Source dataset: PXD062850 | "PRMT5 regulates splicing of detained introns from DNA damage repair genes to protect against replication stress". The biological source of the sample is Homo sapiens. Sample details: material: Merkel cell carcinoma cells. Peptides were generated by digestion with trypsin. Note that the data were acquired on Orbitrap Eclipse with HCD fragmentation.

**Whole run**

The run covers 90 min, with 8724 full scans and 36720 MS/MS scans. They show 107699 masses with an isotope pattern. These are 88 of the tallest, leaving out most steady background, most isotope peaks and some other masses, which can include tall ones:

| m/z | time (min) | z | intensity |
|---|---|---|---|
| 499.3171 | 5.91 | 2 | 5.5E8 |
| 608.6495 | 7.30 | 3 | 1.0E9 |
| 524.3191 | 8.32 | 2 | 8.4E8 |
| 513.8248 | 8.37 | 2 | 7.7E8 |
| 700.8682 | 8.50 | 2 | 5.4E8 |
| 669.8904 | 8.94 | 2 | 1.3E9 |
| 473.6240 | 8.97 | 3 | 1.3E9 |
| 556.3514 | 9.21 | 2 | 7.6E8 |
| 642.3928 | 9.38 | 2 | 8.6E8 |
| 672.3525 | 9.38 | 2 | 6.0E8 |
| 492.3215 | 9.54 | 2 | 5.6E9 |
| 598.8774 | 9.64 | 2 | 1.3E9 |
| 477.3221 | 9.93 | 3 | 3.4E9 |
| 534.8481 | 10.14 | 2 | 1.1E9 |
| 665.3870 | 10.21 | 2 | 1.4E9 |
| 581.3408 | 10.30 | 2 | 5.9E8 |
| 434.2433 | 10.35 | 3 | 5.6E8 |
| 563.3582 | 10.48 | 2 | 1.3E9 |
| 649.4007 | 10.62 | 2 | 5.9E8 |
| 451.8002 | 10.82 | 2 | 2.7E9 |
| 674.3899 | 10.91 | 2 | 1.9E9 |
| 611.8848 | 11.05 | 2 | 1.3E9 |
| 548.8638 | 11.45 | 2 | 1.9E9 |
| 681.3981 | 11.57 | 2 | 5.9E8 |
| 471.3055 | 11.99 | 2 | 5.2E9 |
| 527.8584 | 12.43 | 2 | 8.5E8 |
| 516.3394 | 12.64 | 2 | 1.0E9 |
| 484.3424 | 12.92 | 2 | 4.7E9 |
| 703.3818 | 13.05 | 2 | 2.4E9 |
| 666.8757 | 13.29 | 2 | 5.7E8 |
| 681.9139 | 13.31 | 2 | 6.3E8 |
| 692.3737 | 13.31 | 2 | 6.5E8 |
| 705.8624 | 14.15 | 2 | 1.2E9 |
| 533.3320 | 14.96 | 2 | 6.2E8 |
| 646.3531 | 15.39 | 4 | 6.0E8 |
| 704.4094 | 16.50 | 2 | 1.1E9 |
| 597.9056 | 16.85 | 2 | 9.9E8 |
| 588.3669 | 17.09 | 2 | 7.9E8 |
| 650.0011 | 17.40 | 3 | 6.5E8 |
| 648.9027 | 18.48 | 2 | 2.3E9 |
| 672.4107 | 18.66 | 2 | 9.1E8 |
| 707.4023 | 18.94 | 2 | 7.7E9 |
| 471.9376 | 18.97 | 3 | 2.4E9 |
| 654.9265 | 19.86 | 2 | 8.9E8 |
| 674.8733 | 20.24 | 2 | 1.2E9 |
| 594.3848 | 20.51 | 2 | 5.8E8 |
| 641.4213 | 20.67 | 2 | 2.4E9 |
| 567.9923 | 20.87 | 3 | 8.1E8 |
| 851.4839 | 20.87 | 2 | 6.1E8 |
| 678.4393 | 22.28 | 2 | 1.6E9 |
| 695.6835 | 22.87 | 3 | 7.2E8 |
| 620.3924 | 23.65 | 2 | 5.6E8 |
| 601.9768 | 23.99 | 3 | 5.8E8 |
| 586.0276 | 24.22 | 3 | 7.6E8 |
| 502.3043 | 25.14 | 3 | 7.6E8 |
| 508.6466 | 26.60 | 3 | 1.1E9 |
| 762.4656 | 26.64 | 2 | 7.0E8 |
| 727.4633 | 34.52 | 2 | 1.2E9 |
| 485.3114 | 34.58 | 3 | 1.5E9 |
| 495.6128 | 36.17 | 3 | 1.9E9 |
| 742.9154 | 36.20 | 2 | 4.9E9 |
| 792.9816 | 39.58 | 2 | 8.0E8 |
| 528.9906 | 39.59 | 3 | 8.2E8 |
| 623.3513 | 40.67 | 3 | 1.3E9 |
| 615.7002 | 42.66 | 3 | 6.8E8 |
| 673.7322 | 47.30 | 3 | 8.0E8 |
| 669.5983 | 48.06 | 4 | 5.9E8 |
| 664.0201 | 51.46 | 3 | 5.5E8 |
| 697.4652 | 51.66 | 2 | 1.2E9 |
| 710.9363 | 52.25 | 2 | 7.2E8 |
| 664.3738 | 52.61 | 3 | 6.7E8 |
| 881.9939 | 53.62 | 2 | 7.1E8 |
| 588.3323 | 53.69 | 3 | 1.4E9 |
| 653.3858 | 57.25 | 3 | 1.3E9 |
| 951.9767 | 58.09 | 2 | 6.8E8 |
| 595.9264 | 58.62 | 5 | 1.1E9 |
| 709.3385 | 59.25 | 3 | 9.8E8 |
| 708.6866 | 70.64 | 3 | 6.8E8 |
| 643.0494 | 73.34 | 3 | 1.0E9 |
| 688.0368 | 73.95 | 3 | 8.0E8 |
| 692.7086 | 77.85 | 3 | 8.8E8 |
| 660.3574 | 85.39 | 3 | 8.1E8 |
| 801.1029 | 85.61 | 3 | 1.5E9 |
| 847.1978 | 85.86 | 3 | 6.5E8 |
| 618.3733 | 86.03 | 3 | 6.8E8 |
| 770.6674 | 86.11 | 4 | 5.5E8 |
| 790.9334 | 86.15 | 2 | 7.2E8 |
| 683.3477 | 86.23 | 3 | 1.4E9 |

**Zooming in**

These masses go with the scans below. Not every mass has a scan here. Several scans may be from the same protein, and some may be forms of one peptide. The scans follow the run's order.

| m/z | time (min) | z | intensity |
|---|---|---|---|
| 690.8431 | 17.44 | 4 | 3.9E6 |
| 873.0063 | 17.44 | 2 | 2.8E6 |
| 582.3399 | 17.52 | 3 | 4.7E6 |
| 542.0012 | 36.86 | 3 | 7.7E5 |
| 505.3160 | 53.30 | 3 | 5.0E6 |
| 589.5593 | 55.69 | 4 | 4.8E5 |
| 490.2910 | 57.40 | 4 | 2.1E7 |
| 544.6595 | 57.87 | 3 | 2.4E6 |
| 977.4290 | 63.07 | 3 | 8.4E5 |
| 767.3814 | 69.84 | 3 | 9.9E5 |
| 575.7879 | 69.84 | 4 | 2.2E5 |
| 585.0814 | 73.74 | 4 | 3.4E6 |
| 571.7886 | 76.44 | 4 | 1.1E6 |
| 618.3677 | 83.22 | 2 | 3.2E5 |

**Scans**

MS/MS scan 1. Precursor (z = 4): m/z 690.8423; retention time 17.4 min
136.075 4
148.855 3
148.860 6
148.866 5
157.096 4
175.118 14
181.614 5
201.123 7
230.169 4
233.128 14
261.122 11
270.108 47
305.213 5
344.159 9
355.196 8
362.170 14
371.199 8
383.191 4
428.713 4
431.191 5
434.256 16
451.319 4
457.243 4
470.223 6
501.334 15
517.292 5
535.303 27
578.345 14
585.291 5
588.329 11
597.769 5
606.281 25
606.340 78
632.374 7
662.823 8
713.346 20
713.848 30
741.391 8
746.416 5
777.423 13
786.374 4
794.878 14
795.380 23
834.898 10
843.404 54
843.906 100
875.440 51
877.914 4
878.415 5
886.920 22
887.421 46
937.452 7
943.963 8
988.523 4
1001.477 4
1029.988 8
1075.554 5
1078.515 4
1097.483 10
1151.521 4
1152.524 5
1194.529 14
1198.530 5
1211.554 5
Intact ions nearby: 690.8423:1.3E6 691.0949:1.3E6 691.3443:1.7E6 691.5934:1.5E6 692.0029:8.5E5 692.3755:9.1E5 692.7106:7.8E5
Peptide call: [+304.2071]-ETAPGDISPYTIPEEDRHC[+57.0215]IR [0.99]
From: Importin-7 (IPO7, O95373)
Explained peaks:
136.075 4 immonium Y
148.855 3 ?
148.860 6 ?
148.866 5 ?
157.096 4 ?
175.118 14 y_1
181.614 5 ?
201.123 7 internal-IS
230.169 4 ?
233.128 14 internal-PY-28
261.122 11 internal-PY
270.108 47 internal-PGD
305.213 5 whole tag
344.159 9 internal-PYT-18
355.196 8 ?
362.170 14 internal-PYT
371.199 8 y_5^2
383.191 4 internal-PGDI
428.713 4 y_6^2
431.191 5 ?
434.256 16 b_1
451.319 4 ?
457.243 4 ?
470.223 6 internal-PGDIS
501.334 15 ?
517.292 5 b_2-18
535.303 27 b_2
578.345 14 a_3
585.291 5 y_4
588.329 11 b_3-18
597.769 5 y_9-17^2
606.281 25 y_9^2
606.340 78 b_3
632.374 7 ?
662.823 8 y_10^2
713.346 20 y_11^2
713.848 30 y_11^2 13C
741.391 8 y_5
746.416 5 ?
777.423 13 ?
786.374 4 ?
794.878 14 y_12^2
795.380 23 y_12^2 13C
834.898 10 y_13-17^2
843.404 54 y_13^2
843.906 100 y_13^2 13C
875.440 51 b_6
877.914 4 y_14-18^2
878.415 5 y_14-18^2 13C
886.920 22 y_14^2
887.421 46 y_14^2 13C
937.452 7 ?
943.963 8 ?
988.523 4 b_7
1001.477 4 ?
1029.988 8 ?
1075.554 5 b_8
1078.515 4 ?
1097.483 10 y_8-17
1151.521 4 ?
1152.524 5 ?
1194.529 14 y_9-17
1198.530 5 ?
1211.554 5 y_9

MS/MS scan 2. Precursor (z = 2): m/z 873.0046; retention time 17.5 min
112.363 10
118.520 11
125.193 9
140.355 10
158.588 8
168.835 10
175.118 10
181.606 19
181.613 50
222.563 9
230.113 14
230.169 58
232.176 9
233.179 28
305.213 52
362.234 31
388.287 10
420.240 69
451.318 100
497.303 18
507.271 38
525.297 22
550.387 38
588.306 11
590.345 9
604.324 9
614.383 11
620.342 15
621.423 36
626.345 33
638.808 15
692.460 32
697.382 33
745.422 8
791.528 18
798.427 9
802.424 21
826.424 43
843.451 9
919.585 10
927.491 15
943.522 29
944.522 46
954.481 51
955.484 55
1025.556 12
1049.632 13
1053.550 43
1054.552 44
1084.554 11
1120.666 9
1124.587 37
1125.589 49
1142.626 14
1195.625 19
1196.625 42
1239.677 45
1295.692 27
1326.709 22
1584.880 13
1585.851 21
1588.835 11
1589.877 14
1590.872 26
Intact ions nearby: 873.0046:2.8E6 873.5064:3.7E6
Peptide call: [+304.2071]-GYTAEQVAAVK[+304.2071] [0.99]
From: DnaJ homolog subfamily B member 12 (DNAJB12, Q9NXW2)
Explained peaks:
112.363 10 ?
118.520 11 ?
125.193 9 ?
140.355 10 ?
158.588 8 ?
168.835 10 ?
175.118 10 ?
181.606 19 ?
181.613 50 ?
222.563 9 ?
230.113 14 ?
230.169 58 ?
232.176 9 ?
233.179 28 ?
305.213 52 whole tag
362.234 31 b_1
388.287 10 ?
420.240 69 ?
451.318 100 y_1
497.303 18 a_2
507.271 38 ?
525.297 22 b_2
550.387 38 y_2
588.306 11 ?
590.345 9 ?
604.324 9 ?
614.383 11 ?
620.342 15 ?
621.423 36 y_3
626.345 33 b_3
638.808 15 ?
692.460 32 y_4
697.382 33 b_4
745.422 8 ?
791.528 18 y_5
798.427 9 a_5
802.424 21 ?
826.424 43 b_5
843.451 9 ?
919.585 10 y_6
927.491 15 ?
943.522 29 ?
944.522 46 ?
954.481 51 b_6
955.484 55 b_6 13C
1025.556 12 a_7
1049.632 13 ?
1053.550 43 b_7
1054.552 44 b_7 13C
1084.554 11 ?
1120.666 9 ?
1124.587 37 b_8
1125.589 49 b_8 13C
1142.626 14 ?
1195.625 19 b_9
1196.625 42 ?
1239.677 45 ?
1295.692 27 ?
1326.709 22 ?
1584.880 13 ?
1585.851 21 ?
1588.835 11 ?
1589.877 14 ?
1590.872 26 ?

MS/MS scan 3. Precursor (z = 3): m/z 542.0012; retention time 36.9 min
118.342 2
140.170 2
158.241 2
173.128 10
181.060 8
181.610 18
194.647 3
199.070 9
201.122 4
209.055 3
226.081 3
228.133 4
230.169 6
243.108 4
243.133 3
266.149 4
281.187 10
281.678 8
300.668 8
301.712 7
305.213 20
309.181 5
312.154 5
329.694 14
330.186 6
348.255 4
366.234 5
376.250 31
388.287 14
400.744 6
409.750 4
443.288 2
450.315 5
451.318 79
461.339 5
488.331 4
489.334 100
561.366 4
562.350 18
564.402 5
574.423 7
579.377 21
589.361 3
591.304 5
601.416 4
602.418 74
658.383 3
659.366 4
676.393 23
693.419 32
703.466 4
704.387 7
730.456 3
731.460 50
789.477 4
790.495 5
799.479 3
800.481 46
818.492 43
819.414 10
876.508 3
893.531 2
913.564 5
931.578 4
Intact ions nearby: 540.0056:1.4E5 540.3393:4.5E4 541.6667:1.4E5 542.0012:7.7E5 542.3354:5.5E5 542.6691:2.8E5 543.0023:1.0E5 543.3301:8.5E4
Peptide call: [+304.2071]-ALIESLNQK[+304.2071] [0.99]
From: DnaJ homolog subfamily B member 12 (DNAJB12, Q9NXW2)
Explained peaks:
118.342 2 ?
140.170 2 ?
158.241 2 ?
173.128 10 internal-SL-28
181.060 8 ?
181.610 18 ?
194.647 3 ?
199.070 9 ?
201.122 4 internal-SL
209.055 3 ?
226.081 3 ?
228.133 4 internal-LN
230.169 6 ?
243.108 4 internal-NQ
243.133 3 internal-IE
266.149 4 ?
281.187 10 ?
281.678 8 y_2-17^2
300.668 8 ?
301.712 7 ?
305.213 20 whole tag
309.181 5 ?
312.154 5 ?
329.694 14 ?
330.186 6 ?
348.255 4 a_1
366.234 5 ?
376.250 31 b_1
388.287 14 ?
400.744 6 ?
409.750 4 ?
443.288 2 ?
450.315 5 ?
451.318 79 y_1
461.339 5 a_2
488.331 4 ?
489.334 100 b_2
561.366 4 y_2-18
562.350 18 y_2-17
564.402 5 ?
574.423 7 a_3
579.377 21 y_2
589.361 3 ?
591.304 5 ?
601.416 4 ?
602.418 74 b_3
658.383 3 ?
659.366 4 ?
676.393 23 y_3-17
693.419 32 y_3
703.466 4 a_4
704.387 7 ?
730.456 3 ?
731.460 50 b_4
789.477 4 y_4-17
790.495 5 a_5
799.479 3 ?
800.481 46 b_5-18
818.492 43 b_5
819.414 10 ?
876.508 3 y_5-17
893.531 2 y_5
913.564 5 b_6-18
931.578 4 b_6

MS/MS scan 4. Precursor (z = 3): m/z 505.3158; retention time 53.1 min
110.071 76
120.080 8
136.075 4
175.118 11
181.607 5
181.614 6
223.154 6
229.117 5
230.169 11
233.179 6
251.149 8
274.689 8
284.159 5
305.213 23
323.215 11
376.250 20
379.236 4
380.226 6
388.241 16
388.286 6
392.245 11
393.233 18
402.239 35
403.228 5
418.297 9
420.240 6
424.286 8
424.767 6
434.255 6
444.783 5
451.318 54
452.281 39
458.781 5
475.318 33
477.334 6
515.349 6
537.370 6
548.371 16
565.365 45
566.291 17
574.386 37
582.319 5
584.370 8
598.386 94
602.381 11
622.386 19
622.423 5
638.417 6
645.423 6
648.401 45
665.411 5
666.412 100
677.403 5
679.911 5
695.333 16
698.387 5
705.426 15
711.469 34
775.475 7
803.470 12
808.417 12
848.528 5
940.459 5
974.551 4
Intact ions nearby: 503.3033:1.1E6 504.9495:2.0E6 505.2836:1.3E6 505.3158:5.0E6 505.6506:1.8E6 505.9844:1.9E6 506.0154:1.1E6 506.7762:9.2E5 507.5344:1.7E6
Peptide call: [+304.2071]-FITHLFK[+304.2071] [0.99]
From: Vacuolar protein sorting-associated protein 53 homolog (VPS53, Q5VIR6)
Explained peaks:
110.071 76 immonium H
120.080 8 immonium F
136.075 4 ?
175.118 11 ?
181.607 5 ?
181.614 6 ?
223.154 6 internal-HL-28
229.117 5 ?
230.169 11 ?
233.179 6 ?
251.149 8 internal-HL
274.689 8 ?
284.159 5 ?
305.213 23 whole tag
323.215 11 ?
376.250 20 ?
379.236 4 ?
380.226 6 ?
388.241 16 ?
388.286 6 ?
392.245 11 ?
393.233 18 b_4-18^2
402.239 35 b_4^2
403.228 5 ?
418.297 9 ?
420.240 6 ?
424.286 8 a_1
424.767 6 y_4^2
434.255 6 ?
444.783 5 ?
451.318 54 y_1
452.281 39 b_1
458.781 5 b_5^2
475.318 33 ?
477.334 6 ?
515.349 6 ?
537.370 6 a_2
548.371 16 ?
565.365 45 b_2
566.291 17 ?
574.386 37 ?
582.319 5 ?
584.370 8 ?
598.386 94 y_2
602.381 11 ?
622.386 19 ?
622.423 5 ?
638.417 6 a_3
645.423 6 ?
648.401 45 b_3-18
665.411 5 ?
666.412 100 b_3
677.403 5 ?
679.911 5 ?
695.333 16 ?
698.387 5 ?
705.426 15 ?
711.469 34 y_3
775.475 7 a_4
803.470 12 b_4
808.417 12 ?
848.528 5 y_4
940.459 5 ?
974.551 4 ?

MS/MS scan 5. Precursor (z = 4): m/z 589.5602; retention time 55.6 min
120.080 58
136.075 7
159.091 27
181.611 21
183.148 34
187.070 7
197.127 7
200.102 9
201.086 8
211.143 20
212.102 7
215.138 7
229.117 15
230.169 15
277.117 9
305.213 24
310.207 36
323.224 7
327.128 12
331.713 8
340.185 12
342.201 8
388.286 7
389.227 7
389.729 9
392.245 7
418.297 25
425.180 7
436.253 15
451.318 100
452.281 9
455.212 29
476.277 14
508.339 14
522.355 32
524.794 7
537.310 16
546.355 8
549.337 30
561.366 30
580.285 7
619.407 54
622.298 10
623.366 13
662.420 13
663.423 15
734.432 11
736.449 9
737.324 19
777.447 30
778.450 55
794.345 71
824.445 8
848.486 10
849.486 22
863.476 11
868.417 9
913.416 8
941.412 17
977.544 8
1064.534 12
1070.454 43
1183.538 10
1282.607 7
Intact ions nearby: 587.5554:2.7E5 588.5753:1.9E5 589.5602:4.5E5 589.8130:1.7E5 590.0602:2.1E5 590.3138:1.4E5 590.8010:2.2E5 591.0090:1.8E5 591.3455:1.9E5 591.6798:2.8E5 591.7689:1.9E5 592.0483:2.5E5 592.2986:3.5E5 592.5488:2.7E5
Peptide call: [+304.2071]-SDDDGFEIVPIEDPAK[+304.2071] [0.99]
From: pre-rRNA 2'-O-ribose RNA methyltransferase FTSJ3 (FTSJ3, Q8IY81)
Explained peaks:
120.080 58 immonium F
136.075 7 ?
159.091 27 ?
181.611 21 ?
183.148 34 internal-PI-28
187.070 7 ?
197.127 7 internal-VP
200.102 9 ?
201.086 8 ?
211.143 20 internal-PI
212.102 7 ?
215.138 7 ?
229.117 15 ?
230.169 15 ?
277.117 9 internal-FE
305.213 24 whole tag
310.207 36 y_3^2
323.224 7 ?
327.128 12 ?
331.713 8 ?
340.185 12 internal-PIE
342.201 8 internal-EIV
388.286 7 ?
389.227 7 ?
389.729 9 ?
392.245 7 b_1
418.297 25 ?
425.180 7 ?
436.253 15 ?
451.318 100 y_1
452.281 9 ?
455.212 29 internal-PIED
476.277 14 ?
508.339 14 ?
522.355 32 y_2
524.794 7 ?
537.310 16 y_7^2
546.355 8 ?
549.337 30 ?
561.366 30 ?
580.285 7 ?
619.407 54 y_3
622.298 10 b_3
623.366 13 ?
662.420 13 ?
663.423 15 ?
734.432 11 y_4
736.449 9 ?
737.324 19 b_4
777.447 30 ?
778.450 55 ?
794.345 71 b_5
824.445 8 ?
848.486 10 ?
849.486 22 ?
863.476 11 y_5
868.417 9 ?
913.416 8 a_6
941.412 17 b_6
977.544 8 ?
1064.534 12 ?
1070.454 43 b_7
1183.538 10 b_8
1282.607 7 b_9

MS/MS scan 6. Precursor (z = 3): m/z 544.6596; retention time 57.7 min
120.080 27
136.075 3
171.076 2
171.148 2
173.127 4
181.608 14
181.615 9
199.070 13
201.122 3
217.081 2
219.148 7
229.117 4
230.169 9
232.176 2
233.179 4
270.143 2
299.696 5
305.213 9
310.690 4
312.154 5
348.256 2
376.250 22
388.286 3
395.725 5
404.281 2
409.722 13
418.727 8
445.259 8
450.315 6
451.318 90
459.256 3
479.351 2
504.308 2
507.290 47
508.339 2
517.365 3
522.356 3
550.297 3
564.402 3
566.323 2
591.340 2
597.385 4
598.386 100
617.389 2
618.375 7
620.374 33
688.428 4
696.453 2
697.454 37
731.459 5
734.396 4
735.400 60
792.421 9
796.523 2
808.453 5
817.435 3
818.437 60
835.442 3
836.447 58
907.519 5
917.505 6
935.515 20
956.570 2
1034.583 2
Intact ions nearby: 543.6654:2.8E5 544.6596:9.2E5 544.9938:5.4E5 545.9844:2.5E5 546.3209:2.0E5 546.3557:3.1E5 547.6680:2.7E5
Peptide call: [+304.2071]-AMLDTVVFK[+304.2071] [0.99]
From: 26S proteasome non-ATPase regulatory subunit 14 (PSMD14, O00487)
Explained peaks:
120.080 27 immonium F
136.075 3 ?
171.076 2 ?
171.148 2 ?
173.127 4 internal-TV-28
181.608 14 ?
181.615 9 ?
199.070 13 internal-DT-18
201.122 3 internal-TV
217.081 2 internal-DT
219.148 7 ?
229.117 4 internal-LD
230.169 9 ?
232.176 2 ?
233.179 4 ?
270.143 2 ?
299.696 5 y_2^2
305.213 9 whole tag
310.690 4 ?
312.154 5 ?
348.256 2 a_1
376.250 22 b_1
388.286 3 ?
395.725 5 ?
404.281 2 ?
409.722 13 ?
418.727 8 ?
445.259 8 ?
450.315 6 ?
451.318 90 y_1
459.256 3 ?
479.351 2 ?
504.308 2 ?
507.290 47 b_2
508.339 2 ?
517.365 3 ?
522.356 3 ?
550.297 3 ?
564.402 3 ?
566.323 2 ?
591.340 2 ?
597.385 4 ?
598.386 100 y_2
617.389 2 ?
618.375 7 ?
620.374 33 b_3
688.428 4 ?
696.453 2 ?
697.454 37 y_3
731.459 5 ?
734.396 4 ?
735.400 60 b_4
792.421 9 ?
796.523 2 y_4
808.453 5 a_5
817.435 3 ?
818.437 60 b_5-18
835.442 3 ?
836.447 58 b_5
907.519 5 a_6
917.505 6 b_6-18
935.515 20 b_6
956.570 2 ?
1034.583 2 b_7

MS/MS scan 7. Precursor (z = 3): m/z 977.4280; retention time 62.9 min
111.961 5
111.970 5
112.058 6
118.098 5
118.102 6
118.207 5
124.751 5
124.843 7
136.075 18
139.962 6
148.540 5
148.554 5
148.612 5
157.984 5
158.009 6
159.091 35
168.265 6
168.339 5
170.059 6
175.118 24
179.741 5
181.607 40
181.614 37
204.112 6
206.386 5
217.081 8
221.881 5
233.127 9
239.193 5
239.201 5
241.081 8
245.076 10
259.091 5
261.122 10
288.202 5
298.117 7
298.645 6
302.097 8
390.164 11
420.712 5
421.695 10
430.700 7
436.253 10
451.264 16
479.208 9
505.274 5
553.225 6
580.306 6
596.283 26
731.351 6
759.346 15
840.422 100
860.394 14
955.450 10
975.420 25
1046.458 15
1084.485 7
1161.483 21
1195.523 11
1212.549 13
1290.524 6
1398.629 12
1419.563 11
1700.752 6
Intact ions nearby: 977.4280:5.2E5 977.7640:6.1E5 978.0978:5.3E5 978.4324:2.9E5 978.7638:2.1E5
Peptide call: [+304.2071]-MC[+57.0215]YTDADEELWQEDPYEYIR [0.99]
From: Importin-7 (IPO7, O95373)
Explained peaks:
111.961 5 ?
111.970 5 ?
112.058 6 ?
118.098 5 ?
118.102 6 ?
118.207 5 ?
124.751 5 ?
124.843 7 ?
136.075 18 immonium Y
139.962 6 ?
148.540 5 ?
148.554 5 ?
148.612 5 ?
157.984 5 ?
158.009 6 ?
159.091 35 immonium W
168.265 6 ?
168.339 5 ?
170.059 6 ?
175.118 24 y_1
179.741 5 ?
181.607 40 ?
181.614 37 ?
204.112 6 ?
206.386 5 ?
217.081 8 internal-TD
221.881 5 ?
233.127 9 internal-PY-28
239.193 5 ?
239.201 5 ?
241.081 8 internal-EE-18
245.076 10 internal-DE
259.091 5 internal-EE
261.122 10 internal-PY
288.202 5 y_2
298.117 7 ?
298.645 6 ?
302.097 8 internal-DAD
390.164 11 internal-PYE
420.712 5 y_6^2
421.695 10 ?
430.700 7 ?
436.253 10 b_1
451.264 16 y_3
479.208 9 ?
505.274 5 ?
553.225 6 internal-PYEY
580.306 6 y_4
596.283 26 b_2
731.351 6 a_3
759.346 15 b_3
840.422 100 y_6
860.394 14 b_4
955.450 10 y_7
975.420 25 b_5
1046.458 15 b_6
1084.485 7 y_8
1161.483 21 b_7
1195.523 11 y_9-17
1212.549 13 y_9
1290.524 6 b_8
1398.629 12 y_10
1419.563 11 b_9
1700.752 6 ?

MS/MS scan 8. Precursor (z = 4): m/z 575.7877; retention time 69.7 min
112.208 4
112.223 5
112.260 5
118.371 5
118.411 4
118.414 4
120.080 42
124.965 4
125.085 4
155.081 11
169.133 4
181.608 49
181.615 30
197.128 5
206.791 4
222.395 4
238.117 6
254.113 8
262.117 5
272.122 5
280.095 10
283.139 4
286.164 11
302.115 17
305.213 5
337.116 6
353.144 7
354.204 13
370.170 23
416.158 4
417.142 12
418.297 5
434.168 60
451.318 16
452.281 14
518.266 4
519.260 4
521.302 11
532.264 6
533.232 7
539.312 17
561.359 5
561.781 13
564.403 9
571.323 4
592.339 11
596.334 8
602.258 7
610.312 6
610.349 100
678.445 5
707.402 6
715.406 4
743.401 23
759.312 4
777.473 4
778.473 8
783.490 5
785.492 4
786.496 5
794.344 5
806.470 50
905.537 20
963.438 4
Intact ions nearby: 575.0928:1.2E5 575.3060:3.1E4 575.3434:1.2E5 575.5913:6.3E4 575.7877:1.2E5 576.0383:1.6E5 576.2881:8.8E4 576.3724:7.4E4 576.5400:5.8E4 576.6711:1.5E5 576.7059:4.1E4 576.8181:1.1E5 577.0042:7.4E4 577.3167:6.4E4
Peptide call: [+304.2071]-FSAPVVPSSFNFGGPAPGM[+15.9949]N [0.99]
From: Importin-7 (IPO7, O95373)
Explained peaks:
112.208 4 ?
112.223 5 ?
112.260 5 ?
118.371 5 ?
118.411 4 ?
118.414 4 ?
120.080 42 immonium F
124.965 4 ?
125.085 4 ?
155.081 11 internal-GP
169.133 4 internal-PV-28
181.608 49 ?
181.615 30 ?
197.128 5 internal-PV
206.791 4 ?
222.395 4 ?
238.117 6 ?
254.113 8 internal-PSS-18
262.117 5 internal-FN
272.122 5 internal-PSS
280.095 10 y_2
283.139 4 internal-GGPA
286.164 11 ?
302.115 17 internal-PGM[+15.9949]
305.213 5 whole tag
337.116 6 y_3
353.144 7 ?
354.204 13 ?
370.170 23 y_4-64
416.158 4 y_4-18
417.142 12 y_4-17
418.297 5 ?
434.168 60 y_4
451.318 16 ?
452.281 14 b_1
518.266 4 ?
519.260 4 ?
521.302 11 b_2-18
532.264 6 ?
533.232 7 internal-PSSFN
539.312 17 b_2
561.359 5 ?
561.781 13 ?
564.403 9 ?
571.323 4 ?
592.339 11 b_3-18
596.334 8 ?
602.258 7 y_6
610.312 6 ?
610.349 100 b_3
678.445 5 ?
707.402 6 b_4
715.406 4 ?
743.401 23 ?
759.312 4 ?
777.473 4 ?
778.473 8 a_5
783.490 5 ?
785.492 4 ?
786.496 5 ?
794.344 5 ?
806.470 50 b_5
905.537 20 b_6
963.438 4 ?

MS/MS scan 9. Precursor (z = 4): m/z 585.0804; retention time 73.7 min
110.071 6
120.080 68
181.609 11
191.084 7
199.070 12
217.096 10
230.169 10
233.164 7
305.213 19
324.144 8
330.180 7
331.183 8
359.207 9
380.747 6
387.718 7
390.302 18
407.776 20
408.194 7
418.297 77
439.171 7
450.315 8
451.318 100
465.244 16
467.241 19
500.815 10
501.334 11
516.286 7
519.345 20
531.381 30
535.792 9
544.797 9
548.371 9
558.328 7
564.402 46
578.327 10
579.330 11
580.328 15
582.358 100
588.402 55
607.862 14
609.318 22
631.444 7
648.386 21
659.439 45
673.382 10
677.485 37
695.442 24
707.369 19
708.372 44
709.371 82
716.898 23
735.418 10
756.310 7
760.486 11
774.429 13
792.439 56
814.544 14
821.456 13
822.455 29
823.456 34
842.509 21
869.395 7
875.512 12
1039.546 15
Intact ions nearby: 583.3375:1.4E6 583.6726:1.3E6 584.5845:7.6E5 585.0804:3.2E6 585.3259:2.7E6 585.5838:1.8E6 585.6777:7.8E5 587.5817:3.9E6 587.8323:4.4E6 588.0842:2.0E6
Peptide call: [+304.2071]-LTESGLSMVDWHLIK[+304.2071] [0.99]
From: Heme A synthase COX15 (COX15, Q7KZN9)
Explained peaks:
110.071 6 immonium H
120.080 68 ?
181.609 11 ?
191.084 7 ?
199.070 12 ?
217.096 10 ?
230.169 10 ?
233.164 7 ?
305.213 19 whole tag
324.144 8 ?
330.180 7 ?
331.183 8 ?
359.207 9 ?
380.747 6 ?
387.718 7 ?
390.302 18 a_1
407.776 20 y_4^2
408.194 7 ?
418.297 77 b_1
439.171 7 internal-DWH
450.315 8 ?
451.318 100 y_1
465.244 16 ?
467.241 19 ?
500.815 10 y_5^2
501.334 11 b_2-18
516.286 7 ?
519.345 20 b_2
531.381 30 ?
535.792 9 ?
544.797 9 ?
548.371 9 ?
558.328 7 y_6^2
564.402 46 y_2
578.327 10 ?
579.330 11 ?
580.328 15 ?
582.358 100 ?
588.402 55 ?
607.862 14 y_7^2
609.318 22 ?
631.444 7 ?
648.386 21 b_3
659.439 45 ?
673.382 10 y_8^2
677.485 37 y_3
695.442 24 ?
707.369 19 ?
708.372 44 ?
709.371 82 ?
716.898 23 y_9^2
735.418 10 b_4
756.310 7 ?
760.486 11 ?
774.429 13 b_5-18
792.439 56 b_5
814.544 14 y_4
821.456 13 ?
822.455 29 ?
823.456 34 ?
842.509 21 ?
869.395 7 ?
875.512 12 ?
1039.546 15 ?

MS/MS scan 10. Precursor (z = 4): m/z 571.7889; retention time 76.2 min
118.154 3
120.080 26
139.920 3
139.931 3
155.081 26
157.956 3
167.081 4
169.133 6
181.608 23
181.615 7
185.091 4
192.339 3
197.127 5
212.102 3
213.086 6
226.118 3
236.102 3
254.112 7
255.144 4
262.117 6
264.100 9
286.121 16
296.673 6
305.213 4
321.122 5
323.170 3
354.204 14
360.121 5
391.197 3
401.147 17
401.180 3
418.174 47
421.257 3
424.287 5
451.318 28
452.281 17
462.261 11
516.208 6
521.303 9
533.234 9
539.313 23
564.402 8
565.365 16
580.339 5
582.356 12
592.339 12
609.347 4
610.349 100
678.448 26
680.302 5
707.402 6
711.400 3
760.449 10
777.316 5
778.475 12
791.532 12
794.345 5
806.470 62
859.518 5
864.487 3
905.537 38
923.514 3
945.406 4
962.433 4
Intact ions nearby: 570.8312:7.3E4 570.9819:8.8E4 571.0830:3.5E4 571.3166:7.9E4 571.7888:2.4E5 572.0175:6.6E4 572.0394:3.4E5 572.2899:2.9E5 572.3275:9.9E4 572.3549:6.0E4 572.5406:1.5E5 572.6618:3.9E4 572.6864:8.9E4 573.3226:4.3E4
Compared with scan 8, the neutral mass is about 16.00 Da lighter. Recurring here: scan 8's b_1, b_2, b_3, b_4, b_5 and b_6. Shifted by that mass: that scan's y_2 to 264.100, y_3 to 321.122, y_4 to 418.174.
Peptide call: [+304.2071]-FSAPVVPSSFNFGGPAPGMN [0.90]
From: Importin-7 (IPO7, O95373)
Explained peaks:
118.154 3 ?
120.080 26 immonium F
139.920 3 ?
139.931 3 ?
155.081 26 internal-GP
157.956 3 ?
167.081 4 internal-PS-18
169.133 6 internal-PV-28
181.608 23 ?
181.615 7 ?
185.091 4 internal-PS
192.339 3 ?
197.127 5 internal-PV
212.102 3 internal-GGP
213.086 6 ?
226.118 3 internal-GPA
236.102 3 ?
254.112 7 ?
255.144 4 ?
262.117 6 internal-FN
264.100 9 y_2
286.121 16 internal-PGM
296.673 6 ?
305.213 4 whole tag
321.122 5 y_3
323.170 3 internal-GPAP
354.204 14 ?
360.121 5 ?
391.197 3 ?
401.147 17 y_4-17
401.180 3 ?
418.174 47 y_4
421.257 3 ?
424.287 5 a_1
451.318 28 ?
452.281 17 b_1
462.261 11 ?
516.208 6 ?
521.303 9 b_2-18
533.234 9 internal-PSSFN
539.313 23 b_2
564.402 8 ?
565.365 16 ?
580.339 5 ?
582.356 12 a_3
592.339 12 b_3-18
609.347 4 ?
610.349 100 b_3
678.448 26 ?
680.302 5 internal-PSSFNF
707.402 6 b_4
711.400 3 ?
760.449 10 ?
777.316 5 ?
778.475 12 a_5
791.532 12 ?
794.345 5 ?
806.470 62 b_5
859.518 5 ?
864.487 3 ?
905.537 38 b_6
923.514 3 ?
945.406 4 ?
962.433 4 ?

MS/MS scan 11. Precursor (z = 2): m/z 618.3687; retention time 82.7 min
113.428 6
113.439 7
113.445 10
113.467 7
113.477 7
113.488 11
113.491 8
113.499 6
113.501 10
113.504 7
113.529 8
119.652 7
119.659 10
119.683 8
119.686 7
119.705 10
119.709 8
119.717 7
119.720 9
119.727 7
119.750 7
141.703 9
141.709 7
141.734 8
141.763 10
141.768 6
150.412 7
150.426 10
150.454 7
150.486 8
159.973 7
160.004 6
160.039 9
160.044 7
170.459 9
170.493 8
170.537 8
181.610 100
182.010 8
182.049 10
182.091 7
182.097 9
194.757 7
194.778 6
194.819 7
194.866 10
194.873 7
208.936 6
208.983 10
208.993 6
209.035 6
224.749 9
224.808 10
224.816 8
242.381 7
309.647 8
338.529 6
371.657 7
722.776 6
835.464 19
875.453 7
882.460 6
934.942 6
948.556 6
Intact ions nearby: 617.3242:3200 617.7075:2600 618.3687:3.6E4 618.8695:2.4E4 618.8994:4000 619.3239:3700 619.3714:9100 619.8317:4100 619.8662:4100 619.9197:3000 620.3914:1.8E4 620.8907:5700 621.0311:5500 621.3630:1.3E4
Peptide call: unidentified

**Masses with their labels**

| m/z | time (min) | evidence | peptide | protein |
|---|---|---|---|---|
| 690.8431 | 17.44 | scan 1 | [+304.2071]-ETAPGDISPYTIPEEDRHC[+57.0215]IR | IPO7 |
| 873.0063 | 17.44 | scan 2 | [+304.2071]-GYTAEQVAAVK[+304.2071] | DNAJB12 |
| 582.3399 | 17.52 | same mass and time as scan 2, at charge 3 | [+304.2071]-GYTAEQVAAVK[+304.2071] | DNAJB12 |
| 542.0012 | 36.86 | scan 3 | [+304.2071]-ALIESLNQK[+304.2071] | DNAJB12 |
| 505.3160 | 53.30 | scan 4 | [+304.2071]-FITHLFK[+304.2071] | VPS53 |
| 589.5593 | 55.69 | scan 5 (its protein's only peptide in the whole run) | [+304.2071]-SDDDGFEIVPIEDPAK[+304.2071] | FTSJ3 (rests on one peptide) |
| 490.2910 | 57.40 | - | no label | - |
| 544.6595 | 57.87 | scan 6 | [+304.2071]-AMLDTVVFK[+304.2071] | PSMD14 |
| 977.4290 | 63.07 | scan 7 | [+304.2071]-MC[+57.0215]YTDADEELWQEDPYEYIR | IPO7 |
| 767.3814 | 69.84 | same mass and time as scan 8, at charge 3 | [+304.2071]-FSAPVVPSSFNFGGPAPGM[+15.9949]N | IPO7 |
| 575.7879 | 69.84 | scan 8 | [+304.2071]-FSAPVVPSSFNFGGPAPGM[+15.9949]N | IPO7 |
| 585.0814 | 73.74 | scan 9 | [+304.2071]-LTESGLSMVDWHLIK[+304.2071] | COX15 |
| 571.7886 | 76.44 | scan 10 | [+304.2071]-FSAPVVPSSFNFGGPAPGMN | IPO7 |
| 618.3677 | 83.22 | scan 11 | no label | - |

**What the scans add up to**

- Scans 1, 7, 8 and 10: 3 peptides of Importin-7 (IPO7, O95373). These scans cover residues 72-92, 358-377 and 1019-1038 of its 1038 residues.
- Scans 2 and 3: 2 peptides of DnaJ homolog subfamily B member 12 (DNAJB12, Q9NXW2). These scans cover residues 45-53 and 93-103 of its 375 residues.